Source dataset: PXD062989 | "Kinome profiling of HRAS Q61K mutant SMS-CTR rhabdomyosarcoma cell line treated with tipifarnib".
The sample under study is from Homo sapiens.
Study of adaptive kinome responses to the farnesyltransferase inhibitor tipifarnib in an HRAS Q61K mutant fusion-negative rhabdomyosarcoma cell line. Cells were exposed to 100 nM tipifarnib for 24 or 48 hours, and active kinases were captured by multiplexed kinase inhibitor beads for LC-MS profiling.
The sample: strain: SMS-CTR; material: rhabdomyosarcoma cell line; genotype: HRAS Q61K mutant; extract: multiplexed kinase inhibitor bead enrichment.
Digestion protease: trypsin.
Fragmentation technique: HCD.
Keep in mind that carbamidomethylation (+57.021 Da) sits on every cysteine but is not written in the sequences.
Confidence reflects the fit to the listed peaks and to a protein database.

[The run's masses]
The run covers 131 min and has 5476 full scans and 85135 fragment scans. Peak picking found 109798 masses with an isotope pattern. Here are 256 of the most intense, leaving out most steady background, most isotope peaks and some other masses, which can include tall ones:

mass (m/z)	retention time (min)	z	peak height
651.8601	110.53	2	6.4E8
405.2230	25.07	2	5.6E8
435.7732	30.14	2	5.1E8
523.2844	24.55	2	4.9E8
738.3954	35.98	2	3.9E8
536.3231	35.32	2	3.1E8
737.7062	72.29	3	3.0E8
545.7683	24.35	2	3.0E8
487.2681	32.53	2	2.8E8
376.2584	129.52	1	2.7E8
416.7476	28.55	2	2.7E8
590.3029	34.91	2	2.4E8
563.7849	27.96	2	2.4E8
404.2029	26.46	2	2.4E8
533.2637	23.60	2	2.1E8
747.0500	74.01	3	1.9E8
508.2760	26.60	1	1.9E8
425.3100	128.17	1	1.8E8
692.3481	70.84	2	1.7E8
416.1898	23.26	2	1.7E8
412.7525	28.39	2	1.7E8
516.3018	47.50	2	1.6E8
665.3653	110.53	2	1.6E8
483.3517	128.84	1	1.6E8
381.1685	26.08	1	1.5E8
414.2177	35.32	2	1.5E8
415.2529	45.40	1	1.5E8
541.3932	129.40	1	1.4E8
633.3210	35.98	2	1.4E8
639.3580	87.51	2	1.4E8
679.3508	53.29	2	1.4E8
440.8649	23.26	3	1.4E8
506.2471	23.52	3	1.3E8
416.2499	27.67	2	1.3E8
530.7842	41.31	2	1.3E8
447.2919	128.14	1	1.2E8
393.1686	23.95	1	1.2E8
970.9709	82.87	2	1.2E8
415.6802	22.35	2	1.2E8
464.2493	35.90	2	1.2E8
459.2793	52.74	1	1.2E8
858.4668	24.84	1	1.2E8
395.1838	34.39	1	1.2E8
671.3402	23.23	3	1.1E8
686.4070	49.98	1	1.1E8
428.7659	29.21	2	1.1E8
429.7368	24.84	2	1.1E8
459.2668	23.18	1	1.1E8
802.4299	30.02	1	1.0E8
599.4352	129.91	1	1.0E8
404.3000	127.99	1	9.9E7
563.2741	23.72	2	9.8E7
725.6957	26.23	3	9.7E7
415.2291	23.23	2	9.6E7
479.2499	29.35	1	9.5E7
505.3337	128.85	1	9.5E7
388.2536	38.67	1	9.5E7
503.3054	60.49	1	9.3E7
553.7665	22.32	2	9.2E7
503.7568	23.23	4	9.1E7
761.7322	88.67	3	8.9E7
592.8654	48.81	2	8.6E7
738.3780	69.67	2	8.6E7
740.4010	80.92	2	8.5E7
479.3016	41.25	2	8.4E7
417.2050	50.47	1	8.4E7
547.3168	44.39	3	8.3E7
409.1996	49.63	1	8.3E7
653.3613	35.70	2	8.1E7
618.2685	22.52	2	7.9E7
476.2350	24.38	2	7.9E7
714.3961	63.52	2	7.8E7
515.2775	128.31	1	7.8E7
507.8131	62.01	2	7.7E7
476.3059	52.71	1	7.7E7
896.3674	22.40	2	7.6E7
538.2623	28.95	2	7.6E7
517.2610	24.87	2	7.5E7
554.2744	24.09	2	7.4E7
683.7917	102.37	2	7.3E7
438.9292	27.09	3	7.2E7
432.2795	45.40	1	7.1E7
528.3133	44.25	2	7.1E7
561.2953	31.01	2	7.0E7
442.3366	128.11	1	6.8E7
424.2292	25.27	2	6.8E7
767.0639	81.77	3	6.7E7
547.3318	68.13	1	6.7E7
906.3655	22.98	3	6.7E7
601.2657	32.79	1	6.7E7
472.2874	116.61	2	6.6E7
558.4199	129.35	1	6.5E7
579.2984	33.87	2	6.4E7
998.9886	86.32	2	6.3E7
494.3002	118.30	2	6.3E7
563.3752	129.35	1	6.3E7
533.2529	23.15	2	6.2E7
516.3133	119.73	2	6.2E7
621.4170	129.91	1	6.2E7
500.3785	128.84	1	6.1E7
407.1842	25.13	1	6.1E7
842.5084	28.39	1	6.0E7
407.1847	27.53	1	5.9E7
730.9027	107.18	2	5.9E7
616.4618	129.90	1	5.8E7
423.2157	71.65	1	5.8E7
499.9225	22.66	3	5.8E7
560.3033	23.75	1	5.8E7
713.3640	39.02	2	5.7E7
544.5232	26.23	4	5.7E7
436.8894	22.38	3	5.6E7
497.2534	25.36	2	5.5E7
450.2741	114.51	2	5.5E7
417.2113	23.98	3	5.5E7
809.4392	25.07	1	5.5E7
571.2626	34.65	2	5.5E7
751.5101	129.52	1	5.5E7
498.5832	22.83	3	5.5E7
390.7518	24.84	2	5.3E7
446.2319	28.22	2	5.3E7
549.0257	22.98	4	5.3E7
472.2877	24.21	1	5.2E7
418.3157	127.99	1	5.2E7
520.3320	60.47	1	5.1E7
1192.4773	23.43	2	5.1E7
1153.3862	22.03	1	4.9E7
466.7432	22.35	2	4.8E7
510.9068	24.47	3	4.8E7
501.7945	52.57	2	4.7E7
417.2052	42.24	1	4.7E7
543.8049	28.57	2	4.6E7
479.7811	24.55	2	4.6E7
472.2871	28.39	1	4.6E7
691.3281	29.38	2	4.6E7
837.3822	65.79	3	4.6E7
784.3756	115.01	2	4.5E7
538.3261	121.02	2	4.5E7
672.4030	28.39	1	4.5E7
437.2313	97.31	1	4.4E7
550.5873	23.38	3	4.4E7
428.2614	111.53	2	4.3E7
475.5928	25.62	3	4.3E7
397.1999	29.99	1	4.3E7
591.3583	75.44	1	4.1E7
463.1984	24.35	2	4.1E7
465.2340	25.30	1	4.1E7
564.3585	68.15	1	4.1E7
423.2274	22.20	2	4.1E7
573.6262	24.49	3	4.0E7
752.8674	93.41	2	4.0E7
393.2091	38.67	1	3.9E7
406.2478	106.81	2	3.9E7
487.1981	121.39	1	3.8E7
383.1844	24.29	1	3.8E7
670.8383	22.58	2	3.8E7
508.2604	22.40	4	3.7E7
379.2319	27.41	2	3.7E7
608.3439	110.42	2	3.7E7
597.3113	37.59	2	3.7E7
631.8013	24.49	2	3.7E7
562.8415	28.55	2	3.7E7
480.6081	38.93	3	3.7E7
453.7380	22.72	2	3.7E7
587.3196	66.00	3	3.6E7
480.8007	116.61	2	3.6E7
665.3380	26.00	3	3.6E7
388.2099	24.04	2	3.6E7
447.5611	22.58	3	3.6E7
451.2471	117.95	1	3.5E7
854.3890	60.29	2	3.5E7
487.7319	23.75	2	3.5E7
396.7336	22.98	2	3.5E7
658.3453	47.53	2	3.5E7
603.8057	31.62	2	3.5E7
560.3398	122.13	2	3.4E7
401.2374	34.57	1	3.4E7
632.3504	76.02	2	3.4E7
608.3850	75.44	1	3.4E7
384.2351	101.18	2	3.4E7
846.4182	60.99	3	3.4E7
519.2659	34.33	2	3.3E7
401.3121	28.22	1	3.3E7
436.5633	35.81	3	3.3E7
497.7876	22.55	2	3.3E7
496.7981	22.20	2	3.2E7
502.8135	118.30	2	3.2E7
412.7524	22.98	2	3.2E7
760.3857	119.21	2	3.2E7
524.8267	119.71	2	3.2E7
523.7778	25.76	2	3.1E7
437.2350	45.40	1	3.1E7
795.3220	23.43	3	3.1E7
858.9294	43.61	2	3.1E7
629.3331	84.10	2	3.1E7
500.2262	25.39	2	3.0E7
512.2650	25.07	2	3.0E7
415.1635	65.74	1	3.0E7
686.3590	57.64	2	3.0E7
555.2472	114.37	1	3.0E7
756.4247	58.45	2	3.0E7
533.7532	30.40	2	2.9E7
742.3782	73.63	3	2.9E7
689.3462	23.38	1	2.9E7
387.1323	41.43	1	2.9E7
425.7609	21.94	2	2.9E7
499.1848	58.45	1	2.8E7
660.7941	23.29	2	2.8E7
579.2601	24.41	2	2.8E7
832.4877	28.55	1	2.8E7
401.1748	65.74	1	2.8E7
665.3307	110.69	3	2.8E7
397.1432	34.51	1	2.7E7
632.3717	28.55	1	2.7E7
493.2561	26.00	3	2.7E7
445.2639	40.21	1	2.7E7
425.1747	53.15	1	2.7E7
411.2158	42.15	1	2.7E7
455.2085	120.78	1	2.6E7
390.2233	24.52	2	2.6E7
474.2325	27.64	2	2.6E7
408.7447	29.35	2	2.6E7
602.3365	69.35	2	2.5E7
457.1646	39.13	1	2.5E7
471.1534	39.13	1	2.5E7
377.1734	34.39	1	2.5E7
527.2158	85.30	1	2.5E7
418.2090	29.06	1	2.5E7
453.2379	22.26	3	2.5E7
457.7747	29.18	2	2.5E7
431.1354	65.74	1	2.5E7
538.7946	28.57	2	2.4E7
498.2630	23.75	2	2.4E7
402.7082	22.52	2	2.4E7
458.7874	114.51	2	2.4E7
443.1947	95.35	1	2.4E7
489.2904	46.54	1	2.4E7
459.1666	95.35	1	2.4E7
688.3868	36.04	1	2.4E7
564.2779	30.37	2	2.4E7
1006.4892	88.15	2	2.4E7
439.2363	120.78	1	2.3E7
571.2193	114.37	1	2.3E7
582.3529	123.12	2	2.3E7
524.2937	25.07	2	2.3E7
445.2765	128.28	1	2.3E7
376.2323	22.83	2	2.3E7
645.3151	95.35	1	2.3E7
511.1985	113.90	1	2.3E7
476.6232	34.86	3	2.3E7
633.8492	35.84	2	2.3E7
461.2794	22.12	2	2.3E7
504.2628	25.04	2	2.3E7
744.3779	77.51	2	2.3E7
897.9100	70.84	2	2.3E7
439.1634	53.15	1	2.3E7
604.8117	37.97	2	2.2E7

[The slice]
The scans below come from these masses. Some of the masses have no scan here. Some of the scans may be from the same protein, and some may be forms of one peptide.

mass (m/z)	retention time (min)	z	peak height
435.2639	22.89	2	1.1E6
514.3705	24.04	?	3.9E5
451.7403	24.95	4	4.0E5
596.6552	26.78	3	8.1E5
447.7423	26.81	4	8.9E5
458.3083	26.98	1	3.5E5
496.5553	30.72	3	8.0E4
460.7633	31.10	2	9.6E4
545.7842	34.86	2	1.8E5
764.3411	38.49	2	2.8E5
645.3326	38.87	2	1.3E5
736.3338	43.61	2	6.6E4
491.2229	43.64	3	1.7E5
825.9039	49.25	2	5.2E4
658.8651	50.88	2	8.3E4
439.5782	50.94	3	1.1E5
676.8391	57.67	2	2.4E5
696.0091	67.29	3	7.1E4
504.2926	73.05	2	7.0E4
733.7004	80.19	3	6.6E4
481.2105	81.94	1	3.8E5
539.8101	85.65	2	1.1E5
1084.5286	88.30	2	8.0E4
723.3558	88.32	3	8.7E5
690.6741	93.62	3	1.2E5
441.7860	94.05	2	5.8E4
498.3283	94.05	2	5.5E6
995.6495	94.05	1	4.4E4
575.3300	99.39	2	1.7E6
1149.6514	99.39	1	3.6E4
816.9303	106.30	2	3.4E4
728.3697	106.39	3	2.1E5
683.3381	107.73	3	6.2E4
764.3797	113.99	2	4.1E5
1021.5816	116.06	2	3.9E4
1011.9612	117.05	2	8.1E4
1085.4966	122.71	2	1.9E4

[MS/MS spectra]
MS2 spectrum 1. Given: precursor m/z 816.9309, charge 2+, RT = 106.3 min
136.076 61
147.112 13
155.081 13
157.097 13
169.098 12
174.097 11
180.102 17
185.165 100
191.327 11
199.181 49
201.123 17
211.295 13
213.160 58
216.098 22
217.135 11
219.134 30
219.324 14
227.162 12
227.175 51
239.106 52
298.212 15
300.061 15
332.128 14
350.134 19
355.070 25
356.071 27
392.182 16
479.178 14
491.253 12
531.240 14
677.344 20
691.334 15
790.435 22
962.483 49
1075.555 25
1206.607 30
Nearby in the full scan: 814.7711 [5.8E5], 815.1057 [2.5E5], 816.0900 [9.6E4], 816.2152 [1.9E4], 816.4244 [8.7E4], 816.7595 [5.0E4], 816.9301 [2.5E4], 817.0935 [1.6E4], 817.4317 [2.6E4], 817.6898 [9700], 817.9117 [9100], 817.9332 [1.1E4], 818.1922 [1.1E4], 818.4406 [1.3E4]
Match: LLAEMLGDLSDSQLK
Confidence in the match: 0.99
Source protein: Eukaryotic translation initiation factor 3 subunit K (EIF3K, Q9UBQ5)
Matched peaks: 147.11: y1, 677.34: y6, 790.44: y7, 962.48: y9, 1075.56: y10, 1206.61: y11, 227.18: b2, 298.21: b3, 199.18: a2, 332.13: int(AEM)

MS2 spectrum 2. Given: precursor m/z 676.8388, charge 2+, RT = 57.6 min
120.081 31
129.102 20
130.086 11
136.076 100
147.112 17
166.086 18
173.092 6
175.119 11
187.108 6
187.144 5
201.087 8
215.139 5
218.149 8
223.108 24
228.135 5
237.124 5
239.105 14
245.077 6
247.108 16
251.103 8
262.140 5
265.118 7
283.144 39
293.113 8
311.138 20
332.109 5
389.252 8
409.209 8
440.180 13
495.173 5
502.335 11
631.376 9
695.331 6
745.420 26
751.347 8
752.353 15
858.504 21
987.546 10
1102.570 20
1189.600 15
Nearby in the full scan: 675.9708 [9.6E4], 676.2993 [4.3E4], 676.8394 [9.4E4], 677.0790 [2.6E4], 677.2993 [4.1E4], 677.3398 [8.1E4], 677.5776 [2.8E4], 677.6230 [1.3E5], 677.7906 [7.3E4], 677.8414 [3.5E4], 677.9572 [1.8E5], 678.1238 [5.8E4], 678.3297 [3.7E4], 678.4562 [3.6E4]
Match: YSDELNEIITR
Confidence in the match: 0.99
Source protein: Serine/threonine-protein kinase Nek2 (NEK2, P51955)
Matched peaks: 175.12: y1, 389.25: y3, 502.34: y4, 631.38: y5, 745.42: y6, 858.50: y7, 987.55: y8, 1102.57: y9, 1189.60: y10, 251.10: b2, 495.17: b4, 223.11: a2, 187.14: int(IT-CO), 215.14: int(IT), 228.14: int(LN), 245.08: int(DE), 332.11: int(SDE), 136.08: imm(Y)

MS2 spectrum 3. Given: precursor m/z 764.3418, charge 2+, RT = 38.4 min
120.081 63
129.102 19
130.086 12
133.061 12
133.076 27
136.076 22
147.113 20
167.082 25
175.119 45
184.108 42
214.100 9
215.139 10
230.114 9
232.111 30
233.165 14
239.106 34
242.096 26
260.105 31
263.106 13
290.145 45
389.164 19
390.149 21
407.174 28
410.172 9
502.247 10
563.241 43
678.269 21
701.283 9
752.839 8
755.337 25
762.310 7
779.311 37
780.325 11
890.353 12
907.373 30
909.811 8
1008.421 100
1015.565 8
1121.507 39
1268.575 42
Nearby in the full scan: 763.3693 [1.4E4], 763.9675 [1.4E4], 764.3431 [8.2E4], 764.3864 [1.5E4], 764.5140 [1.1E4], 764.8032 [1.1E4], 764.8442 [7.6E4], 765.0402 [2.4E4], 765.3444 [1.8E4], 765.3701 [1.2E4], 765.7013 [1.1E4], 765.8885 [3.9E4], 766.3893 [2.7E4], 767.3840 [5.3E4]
Match: QMFLTQTDTGDDR
Confidence in the match: 0.99
Source protein: DNA-dependent protein kinase catalytic subunit (PRKDC, P78527)
Matched peaks: 175.12: y1, 290.15: y2, 563.24: y5, 678.27: y6, 779.31: y7, 907.37: y8, 1008.42: y9, 1121.51: y10, 1268.58: y11, 260.11: b2, 407.17: b3, 890.35: y8-NH3, 242.10: b2-H2O, 389.16: b3-H2O, 390.15: b3-NH3, 502.25: b4-H2O, 232.11: a2, 755.34: precursor-H2O²⁺, 215.14: int(LT), 230.11: int(TQ), 120.08: imm(F)

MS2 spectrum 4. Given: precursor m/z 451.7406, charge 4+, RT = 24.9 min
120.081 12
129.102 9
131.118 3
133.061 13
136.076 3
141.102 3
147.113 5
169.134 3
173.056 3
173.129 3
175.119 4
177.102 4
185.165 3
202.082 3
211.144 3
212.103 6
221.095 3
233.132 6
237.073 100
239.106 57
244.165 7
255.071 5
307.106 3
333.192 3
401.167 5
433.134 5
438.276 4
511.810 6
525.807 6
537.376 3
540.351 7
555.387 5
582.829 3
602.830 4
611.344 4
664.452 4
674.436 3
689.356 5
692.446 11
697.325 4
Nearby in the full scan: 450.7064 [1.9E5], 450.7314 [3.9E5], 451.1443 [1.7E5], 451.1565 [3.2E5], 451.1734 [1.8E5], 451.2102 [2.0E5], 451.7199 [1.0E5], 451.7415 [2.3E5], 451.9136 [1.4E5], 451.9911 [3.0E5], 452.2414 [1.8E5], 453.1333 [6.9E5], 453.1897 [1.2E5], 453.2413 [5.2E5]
Match: M[+15.9949]IPTSDPAANLHPAKPK
Confidence in the match: 0.40
Source protein: DNA-dependent protein kinase catalytic subunit (PRKDC, P78527), if the peptide is right
Matched peaks: 147.11: y1, 244.17: y2, 540.35: y5, 129.10: y1-H2O, 233.13: a2

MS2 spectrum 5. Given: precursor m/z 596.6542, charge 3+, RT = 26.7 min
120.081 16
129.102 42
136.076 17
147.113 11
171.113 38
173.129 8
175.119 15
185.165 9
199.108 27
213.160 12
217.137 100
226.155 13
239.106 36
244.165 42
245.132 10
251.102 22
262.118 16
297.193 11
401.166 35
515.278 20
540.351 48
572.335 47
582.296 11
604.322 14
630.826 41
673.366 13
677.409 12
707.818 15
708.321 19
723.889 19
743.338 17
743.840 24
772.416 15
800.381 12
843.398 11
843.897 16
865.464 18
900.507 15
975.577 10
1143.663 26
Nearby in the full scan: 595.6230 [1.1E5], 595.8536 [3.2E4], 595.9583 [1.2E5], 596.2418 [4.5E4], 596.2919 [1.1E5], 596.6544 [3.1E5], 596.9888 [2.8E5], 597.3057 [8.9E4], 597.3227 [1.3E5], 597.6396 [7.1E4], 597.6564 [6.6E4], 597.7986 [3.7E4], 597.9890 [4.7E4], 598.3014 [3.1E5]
Match: MIPTSDPAANLHPAKPK
Confidence in the match: 0.99
Source protein: DNA-dependent protein kinase catalytic subunit (PRKDC, P78527)
Matched peaks: 147.11: y1, 244.17: y2, 540.35: y5, 677.41: y6, 975.58: y9, 1143.66: y11, 572.34: y11²⁺, 673.37: y13²⁺, 723.89: y14²⁺, 772.42: y15²⁺, 515.28: y15³⁺, 245.13: b2, 129.10: y1-H2O, 226.16: y2-H2O, 217.14: a2, 297.19: int(PAK), 401.17: int(PTSD), 604.32: int(PAANLH)

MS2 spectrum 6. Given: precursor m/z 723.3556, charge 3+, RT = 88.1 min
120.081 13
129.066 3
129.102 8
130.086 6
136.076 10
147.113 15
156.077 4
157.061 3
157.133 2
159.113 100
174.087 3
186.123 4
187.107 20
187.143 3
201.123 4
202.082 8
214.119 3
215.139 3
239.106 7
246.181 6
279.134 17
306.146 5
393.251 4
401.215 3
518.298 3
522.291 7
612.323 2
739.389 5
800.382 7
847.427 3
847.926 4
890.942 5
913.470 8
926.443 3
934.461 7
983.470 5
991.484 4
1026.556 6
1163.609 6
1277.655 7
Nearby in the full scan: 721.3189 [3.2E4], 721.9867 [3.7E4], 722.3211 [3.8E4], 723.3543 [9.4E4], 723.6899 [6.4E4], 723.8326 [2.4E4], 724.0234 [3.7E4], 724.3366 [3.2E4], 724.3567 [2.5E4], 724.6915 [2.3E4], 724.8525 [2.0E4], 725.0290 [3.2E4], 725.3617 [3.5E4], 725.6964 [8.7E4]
Match: SVNSSSESLNHLLYDEFVK
Confidence in the match: 0.99
Source protein: DNA-dependent protein kinase catalytic subunit (PRKDC, P78527)
Matched peaks: 147.11: y1, 246.18: y2, 393.25: y3, 522.29: y4, 800.38: y6, 913.47: y7, 1026.56: y8, 1163.61: y9, 1277.66: y10, 739.39: y12²⁺, 847.43: y14²⁺, 890.94: y15²⁺, 934.46: y16²⁺, 991.48: y17²⁺, 187.11: b2, 129.10: y1-H2O, 130.09: y1-NH3, 159.11: a2, 174.09: int(NS-CO), 186.12: int(VN-CO), 201.12: int(SL), 202.08: int(NS), 214.12: int(VN), 120.08: imm(F), 136.08: imm(Y), 847.93: y14²⁺ 13C

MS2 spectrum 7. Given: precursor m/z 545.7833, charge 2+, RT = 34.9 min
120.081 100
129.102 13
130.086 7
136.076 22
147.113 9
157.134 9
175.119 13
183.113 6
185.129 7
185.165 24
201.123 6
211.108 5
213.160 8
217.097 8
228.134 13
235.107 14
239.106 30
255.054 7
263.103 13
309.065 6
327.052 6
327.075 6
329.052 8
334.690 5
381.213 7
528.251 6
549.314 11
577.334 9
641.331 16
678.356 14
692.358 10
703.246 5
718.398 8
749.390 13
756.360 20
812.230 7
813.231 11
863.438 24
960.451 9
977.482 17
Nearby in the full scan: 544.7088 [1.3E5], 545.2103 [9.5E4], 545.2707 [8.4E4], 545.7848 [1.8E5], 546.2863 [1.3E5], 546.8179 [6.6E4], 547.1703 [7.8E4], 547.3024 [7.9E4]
Match: INNAENLFR
Confidence in the match: 0.99
Source protein: DNA-dependent protein kinase catalytic subunit (PRKDC, P78527)
Matched peaks: 175.12: y1, 549.31: y4, 678.36: y5, 749.39: y6, 863.44: y7, 977.48: y8, 228.13: b2, 960.45: y8-NH3, 211.11: b2-NH3, 120.08: imm(F)

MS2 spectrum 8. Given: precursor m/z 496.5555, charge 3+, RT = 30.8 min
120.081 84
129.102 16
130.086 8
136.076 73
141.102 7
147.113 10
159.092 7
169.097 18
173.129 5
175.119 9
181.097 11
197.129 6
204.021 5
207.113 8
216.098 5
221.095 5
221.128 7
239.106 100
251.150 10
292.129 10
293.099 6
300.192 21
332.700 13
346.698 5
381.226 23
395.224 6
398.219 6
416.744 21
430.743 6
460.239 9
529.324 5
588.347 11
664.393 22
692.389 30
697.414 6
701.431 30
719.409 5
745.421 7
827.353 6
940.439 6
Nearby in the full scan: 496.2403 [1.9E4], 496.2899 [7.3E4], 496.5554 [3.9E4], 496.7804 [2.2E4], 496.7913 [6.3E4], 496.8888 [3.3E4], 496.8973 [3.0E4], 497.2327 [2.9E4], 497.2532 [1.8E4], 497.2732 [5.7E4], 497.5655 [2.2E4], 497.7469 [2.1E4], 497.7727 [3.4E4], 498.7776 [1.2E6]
Match: FLHPEEYDYM[+15.9949]K
Confidence in the match: 0.35
Source protein: Calumenin (CALU, O43852), if the peptide is right
Matched peaks: 147.11: y1, 398.22: b3, 129.10: y1-H2O, 130.09: y1-NH3, 120.08: imm(F), 136.08: imm(Y)

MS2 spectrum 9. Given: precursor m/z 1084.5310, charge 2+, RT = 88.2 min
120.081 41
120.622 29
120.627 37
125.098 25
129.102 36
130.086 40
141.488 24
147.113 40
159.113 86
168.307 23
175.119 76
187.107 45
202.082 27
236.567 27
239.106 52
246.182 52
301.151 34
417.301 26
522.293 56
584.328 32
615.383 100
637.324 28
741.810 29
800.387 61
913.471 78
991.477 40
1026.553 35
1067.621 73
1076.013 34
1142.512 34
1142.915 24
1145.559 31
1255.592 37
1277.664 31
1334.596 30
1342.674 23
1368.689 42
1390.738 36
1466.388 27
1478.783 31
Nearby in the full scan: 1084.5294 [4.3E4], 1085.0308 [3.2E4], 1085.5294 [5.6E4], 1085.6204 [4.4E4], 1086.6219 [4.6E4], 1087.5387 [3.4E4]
Same neutral mass as scan 6, at another charge and at about the same time. Shared peaks include that scan's y1, y2, y4, y6, y7, y8, y10 and y17²⁺.
Match: SVNSSSESLNHLLYDEFVK
Confidence in the match: 0.99
Source protein: DNA-dependent protein kinase catalytic subunit (PRKDC, P78527)
Matched peaks: 147.11: y1, 246.18: y2, 522.29: y4, 637.32: y5, 800.39: y6, 913.47: y7, 1026.55: y8, 1277.66: y10, 1390.74: y11, 991.48: y17²⁺, 187.11: b2, 301.15: b3, 1142.51: b11, 1255.59: b12, 1368.69: b13, 129.10: y1-H2O, 130.09: y1-NH3, 159.11: a2, 1076.01: precursor-NH3²⁺, 202.08: int(NS), 120.08: imm(F)

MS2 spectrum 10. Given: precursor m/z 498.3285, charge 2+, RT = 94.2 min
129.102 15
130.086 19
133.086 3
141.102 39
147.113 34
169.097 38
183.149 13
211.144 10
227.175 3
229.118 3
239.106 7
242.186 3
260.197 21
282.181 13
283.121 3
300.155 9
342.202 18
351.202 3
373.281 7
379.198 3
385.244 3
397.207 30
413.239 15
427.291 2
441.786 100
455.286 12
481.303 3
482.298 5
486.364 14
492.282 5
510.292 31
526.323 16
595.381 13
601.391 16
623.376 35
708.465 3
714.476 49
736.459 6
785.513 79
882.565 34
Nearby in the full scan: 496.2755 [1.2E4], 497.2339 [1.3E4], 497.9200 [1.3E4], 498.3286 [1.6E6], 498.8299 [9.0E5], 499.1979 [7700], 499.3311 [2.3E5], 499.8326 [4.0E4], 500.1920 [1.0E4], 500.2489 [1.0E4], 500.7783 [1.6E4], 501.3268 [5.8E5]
Match: IPALDLLIK
Confidence in the match: 0.99
Source protein: DNA-dependent protein kinase catalytic subunit (PRKDC, P78527)
Matched peaks: 147.11: y1, 260.20: y2, 373.28: y3, 486.36: y4, 601.39: y5, 714.48: y6, 785.51: y7, 882.57: y8, 441.79: y8²⁺, 211.14: b2, 282.18: b3, 510.29: b5, 623.38: b6, 736.46: b7, 129.10: y1-H2O, 130.09: y1-NH3, 242.19: y2-H2O, 492.28: b5-H2O, 183.15: a2, 482.30: a5, 595.38: a6, 708.47: a7, 141.10: int(PA-CO), 169.10: int(PA), 227.18: int(LL), 229.12: int(LD), 300.16: int(ALD), 342.20: int(LDL), 397.21: int(PALD), 413.24: int(ALDL), 455.29: int(LDLL)

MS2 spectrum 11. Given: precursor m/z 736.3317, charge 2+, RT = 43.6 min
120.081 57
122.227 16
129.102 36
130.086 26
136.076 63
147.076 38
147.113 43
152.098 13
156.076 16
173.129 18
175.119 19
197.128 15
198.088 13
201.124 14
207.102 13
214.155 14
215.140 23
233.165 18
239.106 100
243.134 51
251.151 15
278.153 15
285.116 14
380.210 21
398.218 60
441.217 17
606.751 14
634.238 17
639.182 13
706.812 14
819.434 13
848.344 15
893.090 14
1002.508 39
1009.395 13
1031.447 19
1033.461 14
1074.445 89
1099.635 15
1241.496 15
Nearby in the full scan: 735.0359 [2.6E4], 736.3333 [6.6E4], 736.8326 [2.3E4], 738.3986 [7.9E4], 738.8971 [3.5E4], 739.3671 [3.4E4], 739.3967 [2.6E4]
Match: FLHPEEYDYMK
Confidence in the match: 0.99
Source protein: Calumenin (CALU, O43852)
Matched peaks: 147.11: y1, 278.15: y2, 441.22: y3, 848.34: y6, 1074.45: y8, 398.22: b3, 1031.45: b8, 129.10: y1-H2O, 130.09: y1-NH3, 380.21: b3-H2O, 233.17: a2, 251.15: int(LH), 634.24: int(PEEYD), 120.08: imm(F), 136.08: imm(Y)

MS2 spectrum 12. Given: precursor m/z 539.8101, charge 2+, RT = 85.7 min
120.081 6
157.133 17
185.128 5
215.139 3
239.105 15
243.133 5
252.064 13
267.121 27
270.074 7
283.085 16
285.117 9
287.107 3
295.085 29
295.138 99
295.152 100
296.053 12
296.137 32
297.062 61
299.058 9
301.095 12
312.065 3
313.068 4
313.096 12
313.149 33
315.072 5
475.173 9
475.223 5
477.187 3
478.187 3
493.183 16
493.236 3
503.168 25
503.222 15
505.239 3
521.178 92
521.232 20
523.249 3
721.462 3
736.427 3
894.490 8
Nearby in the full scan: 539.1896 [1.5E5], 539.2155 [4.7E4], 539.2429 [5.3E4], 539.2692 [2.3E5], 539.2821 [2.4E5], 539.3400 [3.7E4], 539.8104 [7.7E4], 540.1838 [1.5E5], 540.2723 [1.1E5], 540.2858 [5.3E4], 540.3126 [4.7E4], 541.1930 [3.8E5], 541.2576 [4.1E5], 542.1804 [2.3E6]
Match: unidentified

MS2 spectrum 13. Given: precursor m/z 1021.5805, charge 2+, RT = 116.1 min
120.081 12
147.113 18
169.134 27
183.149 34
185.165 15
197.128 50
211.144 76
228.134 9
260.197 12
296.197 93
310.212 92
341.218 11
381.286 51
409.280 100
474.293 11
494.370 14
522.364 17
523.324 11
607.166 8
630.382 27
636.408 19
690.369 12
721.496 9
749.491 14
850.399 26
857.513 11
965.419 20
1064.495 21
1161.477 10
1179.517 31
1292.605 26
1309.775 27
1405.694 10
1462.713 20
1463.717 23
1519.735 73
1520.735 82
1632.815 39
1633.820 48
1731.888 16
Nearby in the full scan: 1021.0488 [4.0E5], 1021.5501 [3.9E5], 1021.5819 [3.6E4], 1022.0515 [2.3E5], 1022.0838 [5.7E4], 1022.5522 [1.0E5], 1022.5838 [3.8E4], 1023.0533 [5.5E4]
Match: FLSLASNPELLNLPSSVIK
Confidence in the match: 0.90
Source protein: Serine/threonine-protein kinase Nek2 (NEK2, P51955)
Matched peaks: 147.11: y1, 260.20: y2, 630.38: y6, 857.51: y8, 1309.78: y12, 120.08: imm(F)
Another precursor seems to contribute: LPVVIGGLLDVDCSEDVIK/2 at m/z 1021.05, with 211.14: b2, 310.21: b3, 409.28: b4, 474.29: y4, 522.36: b5, 636.41: b7, 690.37: y6, 749.49: b8, 850.40: y7, 965.42: y8, 1064.50: y9, 1179.52: y10, 1292.61: y11, 1405.69: y12, 1462.71: y13, 1519.74: y14, 1632.82: y15, 1731.89: y16

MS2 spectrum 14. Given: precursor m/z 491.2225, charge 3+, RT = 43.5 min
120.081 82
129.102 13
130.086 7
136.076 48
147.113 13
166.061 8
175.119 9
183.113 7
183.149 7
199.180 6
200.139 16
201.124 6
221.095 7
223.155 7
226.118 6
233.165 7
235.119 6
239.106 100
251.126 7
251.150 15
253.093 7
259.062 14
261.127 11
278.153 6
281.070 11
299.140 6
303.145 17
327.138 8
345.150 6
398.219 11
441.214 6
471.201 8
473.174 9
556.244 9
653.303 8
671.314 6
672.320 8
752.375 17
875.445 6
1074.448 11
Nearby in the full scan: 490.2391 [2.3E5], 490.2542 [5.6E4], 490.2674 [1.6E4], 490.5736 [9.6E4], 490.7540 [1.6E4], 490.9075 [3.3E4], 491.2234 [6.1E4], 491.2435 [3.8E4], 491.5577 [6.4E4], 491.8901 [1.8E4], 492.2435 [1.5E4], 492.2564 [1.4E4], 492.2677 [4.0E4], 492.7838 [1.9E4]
Same neutral mass as scan 11, in a different charge state and at about the same time. Recurring here: that scan's b3, y1, y2, y3 and y8.
Match: FLHPEEYDYMK
Confidence in the match: 0.99
Source protein: Calumenin (CALU, O43852)
Matched peaks: 147.11: y1, 278.15: y2, 441.21: y3, 556.24: y4, 1074.45: y8, 398.22: b3, 129.10: y1-H2O, 130.09: y1-NH3, 261.13: y2-NH3, 233.17: a2, 120.08: imm(F), 136.08: imm(Y)

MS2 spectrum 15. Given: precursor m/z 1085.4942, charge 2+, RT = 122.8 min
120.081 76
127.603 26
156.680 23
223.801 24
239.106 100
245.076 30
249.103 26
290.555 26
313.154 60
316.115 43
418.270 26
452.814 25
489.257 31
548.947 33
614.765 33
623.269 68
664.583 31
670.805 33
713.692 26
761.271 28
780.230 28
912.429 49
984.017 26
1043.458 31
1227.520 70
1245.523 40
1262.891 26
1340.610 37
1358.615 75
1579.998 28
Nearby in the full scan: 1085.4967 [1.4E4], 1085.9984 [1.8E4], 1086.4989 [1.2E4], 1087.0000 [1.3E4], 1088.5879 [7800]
Match: HLLSSDQMMDSILADEAFF
Confidence in the match: 0.90
Source protein: DNA-dependent protein kinase catalytic subunit (PRKDC, P78527)
Matched peaks: 313.15: y2, 912.43: b8, 1043.46: b9, 1245.52: b11, 623.27: b11²⁺, 1358.62: b12, 1227.52: b11-H2O, 1340.61: b12-H2O, 670.81: b12-H2O²⁺, 245.08: int(DE), 316.12: int(ADE), 120.08: imm(F)

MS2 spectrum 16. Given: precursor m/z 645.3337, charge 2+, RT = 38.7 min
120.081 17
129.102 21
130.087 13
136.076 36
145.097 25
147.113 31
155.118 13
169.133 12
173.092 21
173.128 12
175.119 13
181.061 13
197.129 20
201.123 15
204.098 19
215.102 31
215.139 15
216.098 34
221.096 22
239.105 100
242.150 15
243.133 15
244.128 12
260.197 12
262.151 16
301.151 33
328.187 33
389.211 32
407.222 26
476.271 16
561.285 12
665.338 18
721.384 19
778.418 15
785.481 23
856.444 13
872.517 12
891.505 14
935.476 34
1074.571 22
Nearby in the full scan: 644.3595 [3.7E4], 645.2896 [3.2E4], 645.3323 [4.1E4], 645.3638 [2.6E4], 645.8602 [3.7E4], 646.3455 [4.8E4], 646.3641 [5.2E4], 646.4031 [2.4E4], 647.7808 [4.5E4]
Match: SQDSSPVLSELK
Confidence in the match: 0.99
Source protein: Serine/threonine-protein kinase Nek2 (NEK2, P51955)
Matched peaks: 147.11: y1, 260.20: y2, 476.27: y4, 785.48: y7, 872.52: y8, 1074.57: y10, 216.10: b2, 129.10: y1-H2O, 130.09: y1-NH3

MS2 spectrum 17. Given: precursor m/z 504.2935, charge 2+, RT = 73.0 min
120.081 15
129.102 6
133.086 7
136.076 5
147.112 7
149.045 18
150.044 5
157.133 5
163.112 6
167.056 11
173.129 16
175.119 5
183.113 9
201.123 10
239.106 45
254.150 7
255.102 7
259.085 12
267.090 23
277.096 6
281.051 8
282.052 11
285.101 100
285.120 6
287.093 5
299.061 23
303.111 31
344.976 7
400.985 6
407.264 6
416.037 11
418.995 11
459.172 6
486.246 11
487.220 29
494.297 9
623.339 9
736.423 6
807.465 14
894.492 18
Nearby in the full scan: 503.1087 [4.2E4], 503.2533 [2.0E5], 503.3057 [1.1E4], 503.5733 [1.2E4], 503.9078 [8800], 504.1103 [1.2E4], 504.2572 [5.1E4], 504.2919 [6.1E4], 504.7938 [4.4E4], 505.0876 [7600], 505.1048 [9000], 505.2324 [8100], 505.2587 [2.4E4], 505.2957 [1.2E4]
Match: LSALESFLK
Confidence in the match: 0.99
Source protein: DNA-dependent protein kinase catalytic subunit (PRKDC, P78527)
Matched peaks: 147.11: y1, 407.26: y3, 494.30: y4, 623.34: y5, 736.42: y6, 807.47: y7, 894.49: y8, 201.12: b2, 129.10: y1-H2O, 183.11: b2-H2O, 254.15: b3-H2O, 173.13: a2, 120.08: imm(F)

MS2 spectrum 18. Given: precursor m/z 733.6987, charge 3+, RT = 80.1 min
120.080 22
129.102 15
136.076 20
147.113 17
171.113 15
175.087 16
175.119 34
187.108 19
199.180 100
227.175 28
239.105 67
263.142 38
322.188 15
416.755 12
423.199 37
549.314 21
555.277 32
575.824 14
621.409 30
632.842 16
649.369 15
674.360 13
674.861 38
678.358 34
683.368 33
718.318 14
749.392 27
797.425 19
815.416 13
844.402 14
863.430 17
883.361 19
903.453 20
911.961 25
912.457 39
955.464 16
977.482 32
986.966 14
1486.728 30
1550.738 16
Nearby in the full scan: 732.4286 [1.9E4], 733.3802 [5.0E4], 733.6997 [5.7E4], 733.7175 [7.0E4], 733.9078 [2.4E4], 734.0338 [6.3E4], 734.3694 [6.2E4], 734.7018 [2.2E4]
Compared with scan 7, this peptide measures about 1108.52 Da heavier. The peaks in common include scan 7's y1, y4, y5, y6, y7 and y8.
Match: LLGEVHPSEM[+15.9949]INNAENLFR
Confidence in the match: 0.99
Source protein: DNA-dependent protein kinase catalytic subunit (PRKDC, P78527)
Matched peaks: 175.12: y1, 322.19: y2, 549.31: y4, 678.36: y5, 749.39: y6, 863.43: y7, 977.48: y8, 1550.74: y13, 844.40: y14²⁺, 986.97: y17²⁺, 227.18: b2, 649.37: b6, 555.28: b10²⁺, 1486.73: y13-CH4SO, 199.18: a2, 171.11: int(LG), 423.20: int(GEVH), 120.08: imm(F)

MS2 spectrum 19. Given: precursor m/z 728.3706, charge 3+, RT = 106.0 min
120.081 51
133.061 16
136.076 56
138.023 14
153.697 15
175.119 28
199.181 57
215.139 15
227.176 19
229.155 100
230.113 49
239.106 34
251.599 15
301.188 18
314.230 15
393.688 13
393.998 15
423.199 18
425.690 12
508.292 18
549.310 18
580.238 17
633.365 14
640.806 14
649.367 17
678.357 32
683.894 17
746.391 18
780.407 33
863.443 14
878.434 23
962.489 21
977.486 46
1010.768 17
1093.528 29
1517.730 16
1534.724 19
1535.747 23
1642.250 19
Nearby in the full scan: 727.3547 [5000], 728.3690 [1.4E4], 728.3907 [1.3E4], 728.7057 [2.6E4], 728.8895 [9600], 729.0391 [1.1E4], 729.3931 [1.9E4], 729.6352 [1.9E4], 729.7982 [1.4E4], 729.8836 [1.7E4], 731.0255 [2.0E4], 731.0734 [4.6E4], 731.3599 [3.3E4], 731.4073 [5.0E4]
Against scan 18, this peptide measures about 15.98 Da lighter. The peaks in common include that scan's b2, b6, y1, y4, y5, y7 and y8. Moved by the same mass: that scan's y13 to 1534.72.
Match: LLGEVHPSEMINNAENLFR
Confidence in the match: 0.99
Source protein: DNA-dependent protein kinase catalytic subunit (PRKDC, P78527)
Matched peaks: 175.12: y1, 549.31: y4, 678.36: y5, 863.44: y7, 977.49: y8, 1534.72: y13, 227.18: b2, 649.37: b6, 962.49: b9, 1093.53: b10, 1517.73: y13-NH3, 199.18: a2, 423.20: int(GEVH), 120.08: imm(F)

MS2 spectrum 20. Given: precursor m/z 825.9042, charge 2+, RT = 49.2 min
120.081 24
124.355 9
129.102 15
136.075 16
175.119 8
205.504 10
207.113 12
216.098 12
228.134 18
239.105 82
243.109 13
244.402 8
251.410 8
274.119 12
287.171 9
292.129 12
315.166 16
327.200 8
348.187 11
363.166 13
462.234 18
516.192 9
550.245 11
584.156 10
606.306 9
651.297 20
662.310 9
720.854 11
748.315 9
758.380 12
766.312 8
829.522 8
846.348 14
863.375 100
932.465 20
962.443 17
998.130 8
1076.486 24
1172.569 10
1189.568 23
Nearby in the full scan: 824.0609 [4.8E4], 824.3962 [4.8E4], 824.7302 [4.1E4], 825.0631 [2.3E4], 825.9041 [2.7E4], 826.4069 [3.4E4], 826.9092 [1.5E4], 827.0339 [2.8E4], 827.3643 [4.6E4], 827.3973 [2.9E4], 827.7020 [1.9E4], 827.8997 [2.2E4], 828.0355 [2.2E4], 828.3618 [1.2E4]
Match: FSGAVLNVPDTSDNSK
Confidence in the match: 0.99
Source protein: Serine/threonine-protein kinase MRCK beta (CDC42BPB, Q9Y5S2)
Matched peaks: 348.19: y3, 550.25: y5, 651.30: y6, 766.31: y7, 863.38: y8, 962.44: y9, 1076.49: y10, 1189.57: y11, 292.13: b3, 363.17: b4, 462.23: b5, 129.10: y1-H2O, 748.32: y7-H2O, 846.35: y8-NH3, 274.12: b3-H2O, 207.11: a2, 216.10: int(SGA), 228.13: int(LN), 315.17: int(SGAV), 327.20: int(VLN), 516.19: int(PDTSD), 120.08: imm(F)

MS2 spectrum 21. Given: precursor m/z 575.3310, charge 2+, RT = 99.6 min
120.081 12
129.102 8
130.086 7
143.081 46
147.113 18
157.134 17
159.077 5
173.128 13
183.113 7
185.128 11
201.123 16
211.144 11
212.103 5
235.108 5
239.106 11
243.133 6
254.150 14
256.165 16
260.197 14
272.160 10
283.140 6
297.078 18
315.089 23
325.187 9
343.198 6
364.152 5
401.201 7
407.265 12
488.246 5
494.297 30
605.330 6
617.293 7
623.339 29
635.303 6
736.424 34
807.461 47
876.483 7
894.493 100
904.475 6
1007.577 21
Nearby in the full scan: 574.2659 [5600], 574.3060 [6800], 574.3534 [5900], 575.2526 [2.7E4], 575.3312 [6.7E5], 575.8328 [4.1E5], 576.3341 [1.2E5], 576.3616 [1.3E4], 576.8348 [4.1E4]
Compared with scan 17, this peptide measures about 142.08 Da heavier. Recurring here: scan 17's y1, y3, y4, y5, y6, y7 and y8. Moved by the same mass: scan 17's b2 to 343.20 (b4 here).
Match: AALSALESFLK
Confidence in the match: 0.99
Source protein: DNA-dependent protein kinase catalytic subunit (PRKDC, P78527)
Matched peaks: 147.11: y1, 260.20: y2, 407.27: y3, 494.30: y4, 623.34: y5, 736.42: y6, 807.46: y7, 894.49: y8, 1007.58: y9, 143.08: b2, 256.17: b3, 343.20: b4, 129.10: y1-H2O, 130.09: y1-NH3, 605.33: y5-H2O, 876.48: y8-H2O, 325.19: b4-H2O, 157.13: int(AL-CO), 159.08: int(SA), 173.13: int(LS-CO), 183.11: int(LS-H2O), 185.13: int(AL), 201.12: int(LS), 235.11: int(SF), 243.13: int(LE), 254.15: int(ALS-H2O), 272.16: int(ALS), 364.15: int(ESF), 401.20: int(SALE), 120.08: imm(F)

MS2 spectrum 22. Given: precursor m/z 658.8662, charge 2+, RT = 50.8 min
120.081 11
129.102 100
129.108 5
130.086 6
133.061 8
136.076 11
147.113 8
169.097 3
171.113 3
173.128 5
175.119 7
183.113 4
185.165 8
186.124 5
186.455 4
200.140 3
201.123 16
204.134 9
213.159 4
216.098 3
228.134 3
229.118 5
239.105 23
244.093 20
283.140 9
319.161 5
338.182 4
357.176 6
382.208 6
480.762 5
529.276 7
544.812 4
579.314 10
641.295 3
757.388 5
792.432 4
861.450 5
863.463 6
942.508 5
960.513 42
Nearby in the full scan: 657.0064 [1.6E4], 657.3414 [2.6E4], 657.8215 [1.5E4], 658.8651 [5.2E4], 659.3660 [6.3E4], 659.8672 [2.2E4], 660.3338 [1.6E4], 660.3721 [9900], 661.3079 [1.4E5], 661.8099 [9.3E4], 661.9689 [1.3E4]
Match: DLKPANVFLDGK
Confidence in the match: 0.99
Source protein: Serine/threonine-protein kinase Nek2 (NEK2, P51955)
Matched peaks: 147.11: y1, 204.13: y2, 319.16: y3, 579.31: y5, 792.43: y7, 863.46: y8, 960.51: y9, 480.76: y9²⁺, 544.81: y10²⁺, 229.12: b2, 129.10: y1-H2O, 130.09: y1-NH3, 186.12: y2-H2O, 942.51: y9-H2O, 201.12: a2, 283.14: int(PAN), 382.21: int(PANV), 529.28: int(PANVF), 120.08: imm(F)

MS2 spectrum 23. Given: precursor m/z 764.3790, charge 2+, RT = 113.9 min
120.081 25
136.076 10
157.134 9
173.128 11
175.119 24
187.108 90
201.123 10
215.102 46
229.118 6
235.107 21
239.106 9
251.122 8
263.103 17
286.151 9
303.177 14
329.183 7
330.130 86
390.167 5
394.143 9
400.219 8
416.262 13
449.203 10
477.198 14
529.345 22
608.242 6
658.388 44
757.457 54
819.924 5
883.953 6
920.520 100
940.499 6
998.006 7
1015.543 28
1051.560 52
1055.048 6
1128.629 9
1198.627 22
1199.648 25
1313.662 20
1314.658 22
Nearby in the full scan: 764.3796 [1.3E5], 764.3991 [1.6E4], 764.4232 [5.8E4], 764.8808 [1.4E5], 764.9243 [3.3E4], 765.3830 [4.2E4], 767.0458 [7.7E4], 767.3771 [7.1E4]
Match: DVDFMYVELIQR
Confidence in the match: 0.99
Source protein: DNA-dependent protein kinase catalytic subunit (PRKDC, P78527)
Matched peaks: 175.12: y1, 303.18: y2, 416.26: y3, 529.35: y4, 658.39: y5, 757.46: y6, 920.52: y7, 1051.56: y8, 1198.63: y9, 1313.66: y10, 215.10: b2, 330.13: b3, 477.20: b4, 608.24: b5, 286.15: y2-NH3, 187.11: a2, 449.20: a4, 201.12: int(VE-CO), 229.12: int(VE), 235.11: int(DF-CO), 263.10: int(DF), 394.14: int(DFM), 120.08: imm(F), 136.08: imm(Y), 1314.66: y10 13C

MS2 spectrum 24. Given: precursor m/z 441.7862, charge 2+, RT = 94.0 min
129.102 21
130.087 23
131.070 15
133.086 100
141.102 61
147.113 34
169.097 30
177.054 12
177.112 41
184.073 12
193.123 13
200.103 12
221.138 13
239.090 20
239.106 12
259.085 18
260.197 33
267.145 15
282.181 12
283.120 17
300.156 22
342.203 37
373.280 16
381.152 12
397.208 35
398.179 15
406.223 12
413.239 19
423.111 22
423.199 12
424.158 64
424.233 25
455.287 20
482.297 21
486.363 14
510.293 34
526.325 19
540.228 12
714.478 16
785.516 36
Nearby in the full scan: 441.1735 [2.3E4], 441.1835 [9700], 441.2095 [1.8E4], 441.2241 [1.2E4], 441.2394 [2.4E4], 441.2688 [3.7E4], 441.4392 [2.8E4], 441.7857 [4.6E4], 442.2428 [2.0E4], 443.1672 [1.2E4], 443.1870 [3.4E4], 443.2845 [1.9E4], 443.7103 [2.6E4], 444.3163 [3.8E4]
Compared with scan 10, the neutral mass is about 113.08 Da lighter. The two peak together, so the shorter may have broken off the longer in the ion source. Shared peaks include scan 10's y1, y2, y3, y4, y6 and y7. Shifted by that mass: that scan's b3 to 169.10 (b2 here), b5 to 397.21 (b4 here), b6 to 510.29 (b5 here).
Match: PALDLLIK
Confidence in the match: 0.99
Source protein: DNA-dependent protein kinase catalytic subunit (PRKDC, P78527)
Matched peaks: 147.11: y1, 260.20: y2, 373.28: y3, 486.36: y4, 714.48: y6, 785.52: y7, 169.10: b2, 282.18: b3, 397.21: b4, 510.29: b5, 129.10: y1-H2O, 130.09: y1-NH3, 141.10: a2, 482.30: a5, 300.16: int(ALD), 342.20: int(LDL), 413.24: int(ALDL), 455.29: int(LDLL)

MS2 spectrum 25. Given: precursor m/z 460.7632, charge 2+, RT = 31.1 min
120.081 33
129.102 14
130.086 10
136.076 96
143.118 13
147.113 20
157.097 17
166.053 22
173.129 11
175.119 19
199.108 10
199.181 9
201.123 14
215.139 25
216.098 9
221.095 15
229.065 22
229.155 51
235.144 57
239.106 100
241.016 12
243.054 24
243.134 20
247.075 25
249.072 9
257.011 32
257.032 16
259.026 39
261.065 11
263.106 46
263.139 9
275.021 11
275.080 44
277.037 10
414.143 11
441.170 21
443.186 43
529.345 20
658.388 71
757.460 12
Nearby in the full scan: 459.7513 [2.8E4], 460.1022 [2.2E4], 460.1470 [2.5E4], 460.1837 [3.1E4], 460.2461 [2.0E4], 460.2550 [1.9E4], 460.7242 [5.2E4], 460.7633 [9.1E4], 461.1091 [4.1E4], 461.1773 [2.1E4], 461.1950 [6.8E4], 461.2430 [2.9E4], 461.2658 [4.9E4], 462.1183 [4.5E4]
Compared with scan 23, the neutral mass is about 607.23 Da lighter. Recurring here: scan 23's y1, y4, y5 and y6.
Match: YVELIQR
Confidence in the match: 0.95
Source protein: DNA-dependent protein kinase catalytic subunit (PRKDC, P78527)
Matched peaks: 175.12: y1, 529.35: y4, 658.39: y5, 757.46: y6, 263.14: b2, 235.14: a2, 136.08: imm(Y)

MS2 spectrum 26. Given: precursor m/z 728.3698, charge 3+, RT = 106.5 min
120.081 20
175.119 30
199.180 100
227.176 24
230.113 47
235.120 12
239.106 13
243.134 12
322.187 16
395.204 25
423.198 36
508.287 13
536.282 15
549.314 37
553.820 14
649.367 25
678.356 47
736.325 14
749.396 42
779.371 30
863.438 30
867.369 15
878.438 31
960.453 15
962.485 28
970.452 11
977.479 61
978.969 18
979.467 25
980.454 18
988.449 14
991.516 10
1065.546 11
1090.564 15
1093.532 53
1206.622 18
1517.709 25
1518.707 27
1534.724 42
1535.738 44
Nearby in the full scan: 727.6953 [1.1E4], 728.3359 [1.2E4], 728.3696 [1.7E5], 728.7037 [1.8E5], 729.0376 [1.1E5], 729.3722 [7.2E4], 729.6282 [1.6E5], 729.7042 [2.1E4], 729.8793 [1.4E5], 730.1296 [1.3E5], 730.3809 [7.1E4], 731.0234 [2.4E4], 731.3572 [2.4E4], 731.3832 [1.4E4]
The same precursor as scan 19. The peaks in common include that scan's b6, b10, y1, y4, y5, y7, y8 and y13.
Match: LLGEVHPSEMINNAENLFR
Confidence in the match: 0.99
Source protein: DNA-dependent protein kinase catalytic subunit (PRKDC, P78527)
Matched peaks: 175.12: y1, 322.19: y2, 549.31: y4, 678.36: y5, 749.40: y6, 863.44: y7, 977.48: y8, 1090.56: y9, 1534.72: y13, 978.97: y17²⁺, 227.18: b2, 649.37: b6, 1093.53: b10, 1206.62: b11, 960.45: y8-NH3, 1517.71: y13-NH3, 970.45: y17-NH3²⁺, 199.18: a2, 1065.55: a10, 235.12: int(HP), 423.20: int(GEVH), 120.08: imm(F), 979.47: y17²⁺ 13C, 1518.71: y13-NH3 13C, 1535.74: y13 13C

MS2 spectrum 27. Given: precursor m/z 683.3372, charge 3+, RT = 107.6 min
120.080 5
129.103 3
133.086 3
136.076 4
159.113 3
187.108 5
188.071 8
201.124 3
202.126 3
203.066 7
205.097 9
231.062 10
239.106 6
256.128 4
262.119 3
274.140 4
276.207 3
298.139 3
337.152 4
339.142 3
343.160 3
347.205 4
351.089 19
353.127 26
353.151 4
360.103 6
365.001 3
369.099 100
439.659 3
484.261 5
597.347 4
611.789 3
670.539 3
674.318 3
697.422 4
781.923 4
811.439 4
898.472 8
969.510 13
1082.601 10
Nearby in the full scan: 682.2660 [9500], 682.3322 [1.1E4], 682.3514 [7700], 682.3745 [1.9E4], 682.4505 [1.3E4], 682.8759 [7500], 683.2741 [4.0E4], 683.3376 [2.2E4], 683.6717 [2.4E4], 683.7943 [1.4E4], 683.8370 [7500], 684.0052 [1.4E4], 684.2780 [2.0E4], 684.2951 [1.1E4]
Match: DDEFSVSSVLASDVIHATR
Confidence in the match: 0.99
Source protein: Serine/threonine-protein kinase MRCK beta (CDC42BPB, Q9Y5S2)
Matched peaks: 347.21: y3, 484.26: y4, 597.35: y5, 811.44: y7, 898.47: y8, 969.51: y9, 1082.60: y10, 231.06: b2, 360.10: b3, 203.07: a2, 256.13: int(SVS-H2O), 274.14: int(SVS), 120.08: imm(F)

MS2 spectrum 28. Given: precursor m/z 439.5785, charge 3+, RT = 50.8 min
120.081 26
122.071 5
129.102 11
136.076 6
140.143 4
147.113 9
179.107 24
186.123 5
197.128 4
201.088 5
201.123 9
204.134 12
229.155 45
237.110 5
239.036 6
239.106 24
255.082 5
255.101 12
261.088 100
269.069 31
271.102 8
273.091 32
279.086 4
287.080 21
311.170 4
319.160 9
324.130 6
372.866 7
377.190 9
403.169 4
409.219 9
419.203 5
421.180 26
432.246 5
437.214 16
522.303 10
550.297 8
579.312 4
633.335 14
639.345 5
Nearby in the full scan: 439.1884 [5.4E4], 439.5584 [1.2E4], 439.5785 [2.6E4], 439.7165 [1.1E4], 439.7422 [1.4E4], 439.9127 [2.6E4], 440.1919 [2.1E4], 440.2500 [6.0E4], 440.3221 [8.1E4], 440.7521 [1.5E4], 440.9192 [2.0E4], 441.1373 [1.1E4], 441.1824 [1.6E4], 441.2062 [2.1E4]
The same neutral mass as scan 22, in a different charge state and at about the same time. Recurring here: that scan's y1, y2, y3 and y5.
Match: DLKPANVFLDGK
Confidence in the match: 0.99
Source protein: Serine/threonine-protein kinase Nek2 (NEK2, P51955)
Matched peaks: 147.11: y1, 204.13: y2, 319.16: y3, 432.25: y4, 579.31: y5, 639.35: b6, 129.10: y1-H2O, 186.12: y2-H2O, 311.17: b6-H2O²⁺, 201.12: a2, 120.08: imm(F)

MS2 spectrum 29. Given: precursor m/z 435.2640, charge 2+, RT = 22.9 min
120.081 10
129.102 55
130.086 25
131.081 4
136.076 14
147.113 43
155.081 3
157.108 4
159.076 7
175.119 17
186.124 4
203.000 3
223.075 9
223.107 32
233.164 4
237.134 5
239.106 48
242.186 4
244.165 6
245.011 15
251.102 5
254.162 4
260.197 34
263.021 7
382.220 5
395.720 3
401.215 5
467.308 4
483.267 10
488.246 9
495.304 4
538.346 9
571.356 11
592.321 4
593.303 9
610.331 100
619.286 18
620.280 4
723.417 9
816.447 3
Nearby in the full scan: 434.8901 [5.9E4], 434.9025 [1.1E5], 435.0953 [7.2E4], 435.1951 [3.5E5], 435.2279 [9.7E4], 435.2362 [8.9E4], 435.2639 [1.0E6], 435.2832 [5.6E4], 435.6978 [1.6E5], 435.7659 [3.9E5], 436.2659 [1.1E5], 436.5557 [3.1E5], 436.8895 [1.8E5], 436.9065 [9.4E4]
Match: RPQIDLK
Confidence in the match: 0.98
Source protein: DNA-dependent protein kinase catalytic subunit (PRKDC, P78527) (or a close relative)
Matched peaks: 147.11: y1, 260.20: y2, 254.16: b2, 382.22: b3, 495.30: b4, 610.33: b5, 723.42: b6, 129.10: y1-H2O, 130.09: y1-NH3, 242.19: y2-H2O, 237.13: b2-NH3, 592.32: b5-H2O, 593.30: b5-NH3, 467.31: a4

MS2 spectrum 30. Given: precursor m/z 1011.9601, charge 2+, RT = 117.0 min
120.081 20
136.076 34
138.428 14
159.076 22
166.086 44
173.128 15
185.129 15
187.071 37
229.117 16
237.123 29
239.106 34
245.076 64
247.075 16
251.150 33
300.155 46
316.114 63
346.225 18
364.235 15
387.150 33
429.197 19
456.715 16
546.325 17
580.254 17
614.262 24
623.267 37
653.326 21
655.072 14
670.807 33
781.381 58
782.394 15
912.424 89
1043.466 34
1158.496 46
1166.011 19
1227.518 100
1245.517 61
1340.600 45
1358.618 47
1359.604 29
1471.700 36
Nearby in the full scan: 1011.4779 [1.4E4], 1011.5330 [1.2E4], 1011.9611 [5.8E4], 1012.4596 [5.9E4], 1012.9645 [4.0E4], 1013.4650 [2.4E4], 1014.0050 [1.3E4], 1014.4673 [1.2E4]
Against scan 15, the neutral mass is about 147.07 Da lighter. Shared peaks include that scan's b8, b9, b11, b11²⁺ and b12. Shifted by that mass: that scan's y2 to 166.09 (y1 here).
Match: HLLSSDQMMDSILADEAF
Confidence in the match: 0.99
Source protein: DNA-dependent protein kinase catalytic subunit (PRKDC, P78527)
Matched peaks: 166.09: y1, 237.12: y2, 251.15: b2, 364.24: b3, 653.33: b6, 781.38: b7, 912.42: b8, 1043.47: b9, 1158.50: b10, 1245.52: b11, 623.27: b11²⁺, 1358.62: b12, 1471.70: b13, 346.23: b3-H2O, 1227.52: b11-H2O, 614.26: b11-H2O²⁺, 1340.60: b12-H2O, 670.81: b12-H2O²⁺, 159.08: int(AD-CO), 185.13: int(LA), 187.07: int(AD), 245.08: int(DE), 247.08: int(MD), 300.16: int(LAD), 316.11: int(ADE), 387.15: int(ADEA), 429.20: int(LADE), 120.08: imm(F)

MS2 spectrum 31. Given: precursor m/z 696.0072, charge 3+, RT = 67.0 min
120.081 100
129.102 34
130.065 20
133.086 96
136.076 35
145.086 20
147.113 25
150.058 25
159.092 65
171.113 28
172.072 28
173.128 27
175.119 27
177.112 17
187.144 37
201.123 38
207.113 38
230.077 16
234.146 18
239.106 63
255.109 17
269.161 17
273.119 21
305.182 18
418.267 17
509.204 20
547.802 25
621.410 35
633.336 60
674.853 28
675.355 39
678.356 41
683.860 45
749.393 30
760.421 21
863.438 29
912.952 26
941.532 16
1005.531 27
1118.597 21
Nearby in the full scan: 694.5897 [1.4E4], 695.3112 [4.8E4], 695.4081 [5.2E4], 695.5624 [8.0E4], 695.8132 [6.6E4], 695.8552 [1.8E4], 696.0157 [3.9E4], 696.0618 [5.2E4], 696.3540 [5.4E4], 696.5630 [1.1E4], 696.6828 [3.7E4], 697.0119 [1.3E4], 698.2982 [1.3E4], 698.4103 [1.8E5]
Relative to scan 18, the neutral mass is about 113.07 Da lighter. The peaks in common include that scan's y1, y5, y6 and y7.
Match: LGEVHPSEM[+15.9949]INNAENLFR
Confidence in the match: 0.85
Source protein: DNA-dependent protein kinase catalytic subunit (PRKDC, P78527)
Matched peaks: 175.12: y1, 678.36: y5, 749.39: y6, 863.44: y7, 171.11: b2, 633.34: b6, 120.08: imm(F)

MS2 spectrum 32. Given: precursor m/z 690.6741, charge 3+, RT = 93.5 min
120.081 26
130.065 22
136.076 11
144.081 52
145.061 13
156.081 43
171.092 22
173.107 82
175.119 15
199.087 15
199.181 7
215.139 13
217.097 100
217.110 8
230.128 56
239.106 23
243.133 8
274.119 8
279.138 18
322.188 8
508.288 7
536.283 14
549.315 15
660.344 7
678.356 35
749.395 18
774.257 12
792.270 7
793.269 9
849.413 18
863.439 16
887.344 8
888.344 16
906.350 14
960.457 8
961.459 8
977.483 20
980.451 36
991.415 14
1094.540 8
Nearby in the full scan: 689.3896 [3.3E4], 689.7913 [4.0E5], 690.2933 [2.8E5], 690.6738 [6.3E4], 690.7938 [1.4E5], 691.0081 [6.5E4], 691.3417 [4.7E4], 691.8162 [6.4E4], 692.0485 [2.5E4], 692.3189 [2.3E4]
Relative to scan 31, the neutral mass is about 16.00 Da lighter. Shared peaks include scan 31's y1, y5, y6 and y7.
Match: LGEVHPSEMINNAENLFR
Confidence in the match: 0.99
Source protein: DNA-dependent protein kinase catalytic subunit (PRKDC, P78527)
Matched peaks: 175.12: y1, 322.19: y2, 549.32: y4, 678.36: y5, 749.40: y6, 863.44: y7, 977.48: y8, 536.28: b5, 849.41: b8, 980.45: b9, 660.34: y5-H2O, 960.46: y8-NH3, 508.29: a5, 120.08: imm(F), 961.46: y8-NH3 13C

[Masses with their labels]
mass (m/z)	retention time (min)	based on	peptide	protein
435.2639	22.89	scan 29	RPQIDLK	PRKDC (or a close relative)
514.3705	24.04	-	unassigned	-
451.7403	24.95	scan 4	M[+15.9949]IPTSDPAANLHPAKPK (only a guess)	PRKDC, if the peptide is right
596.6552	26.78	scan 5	MIPTSDPAANLHPAKPK	PRKDC
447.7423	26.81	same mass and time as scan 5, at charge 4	MIPTSDPAANLHPAKPK	PRKDC
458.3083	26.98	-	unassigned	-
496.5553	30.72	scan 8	FLHPEEYDYM[+15.9949]K (only a guess)	CALU, if the peptide is right
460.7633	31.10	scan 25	YVELIQR	PRKDC
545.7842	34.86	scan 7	INNAENLFR	PRKDC
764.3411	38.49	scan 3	QMFLTQTDTGDDR	PRKDC
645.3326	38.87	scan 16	SQDSSPVLSELK	NEK2
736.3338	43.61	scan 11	FLHPEEYDYMK	CALU
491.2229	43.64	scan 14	FLHPEEYDYMK	CALU
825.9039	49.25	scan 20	FSGAVLNVPDTSDNSK	CDC42BPB
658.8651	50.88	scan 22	DLKPANVFLDGK	NEK2
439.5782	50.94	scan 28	DLKPANVFLDGK	NEK2
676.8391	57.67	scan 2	YSDELNEIITR	NEK2
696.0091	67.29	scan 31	LGEVHPSEM[+15.9949]INNAENLFR	PRKDC
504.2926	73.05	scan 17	LSALESFLK	PRKDC
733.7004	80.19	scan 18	LLGEVHPSEM[+15.9949]INNAENLFR	PRKDC
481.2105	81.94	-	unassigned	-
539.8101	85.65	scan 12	unassigned	-
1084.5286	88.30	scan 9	SVNSSSESLNHLLYDEFVK	PRKDC
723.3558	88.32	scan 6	SVNSSSESLNHLLYDEFVK	PRKDC
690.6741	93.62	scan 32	LGEVHPSEMINNAENLFR	PRKDC
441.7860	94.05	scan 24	PALDLLIK	PRKDC
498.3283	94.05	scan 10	IPALDLLIK	PRKDC
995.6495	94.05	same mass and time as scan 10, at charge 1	IPALDLLIK	PRKDC
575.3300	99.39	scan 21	AALSALESFLK	PRKDC
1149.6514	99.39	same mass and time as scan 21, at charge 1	AALSALESFLK	PRKDC
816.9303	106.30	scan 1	LLAEMLGDLSDSQLK	EIF3K
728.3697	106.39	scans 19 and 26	LLGEVHPSEMINNAENLFR	PRKDC
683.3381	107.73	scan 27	DDEFSVSSVLASDVIHATR	CDC42BPB
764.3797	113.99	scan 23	DVDFMYVELIQR	PRKDC
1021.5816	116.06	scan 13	FLSLASNPELLNLPSSVIK	NEK2
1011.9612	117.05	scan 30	HLLSSDQMMDSILADEAF	PRKDC
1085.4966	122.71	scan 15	HLLSSDQMMDSILADEAFF	PRKDC

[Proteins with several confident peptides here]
- Scans 2, 13, 16, 22 and 28: 4 peptides of Serine/threonine-protein kinase Nek2 (NEK2, P51955). These scans cover residues 141-152, 240-250, 296-307 and 363-381 of its 445 residues.
- Scans 3, 5, 6, 7, 9, 10, 15, 17, 18, 19, 21, 23, 24, 25, 26, 29, 30, 31 and 32: 15 peptides of DNA-dependent protein kinase catalytic subunit (PRKDC, P78527). These scans cover residues 125-133, 180-198, 257-263, 311-321, 380-391, 394-406, 533-570 and 602-618 of its 4128 residues. 1 of the peptides could also come from a close relative. Scan 4 may belong here too.
- Scans 20 and 27: 2 peptides of Serine/threonine-protein kinase MRCK beta (CDC42BPB, Q9Y5S2). These scans cover residues 1151-1169 and 1529-1544 of its 1711 residues.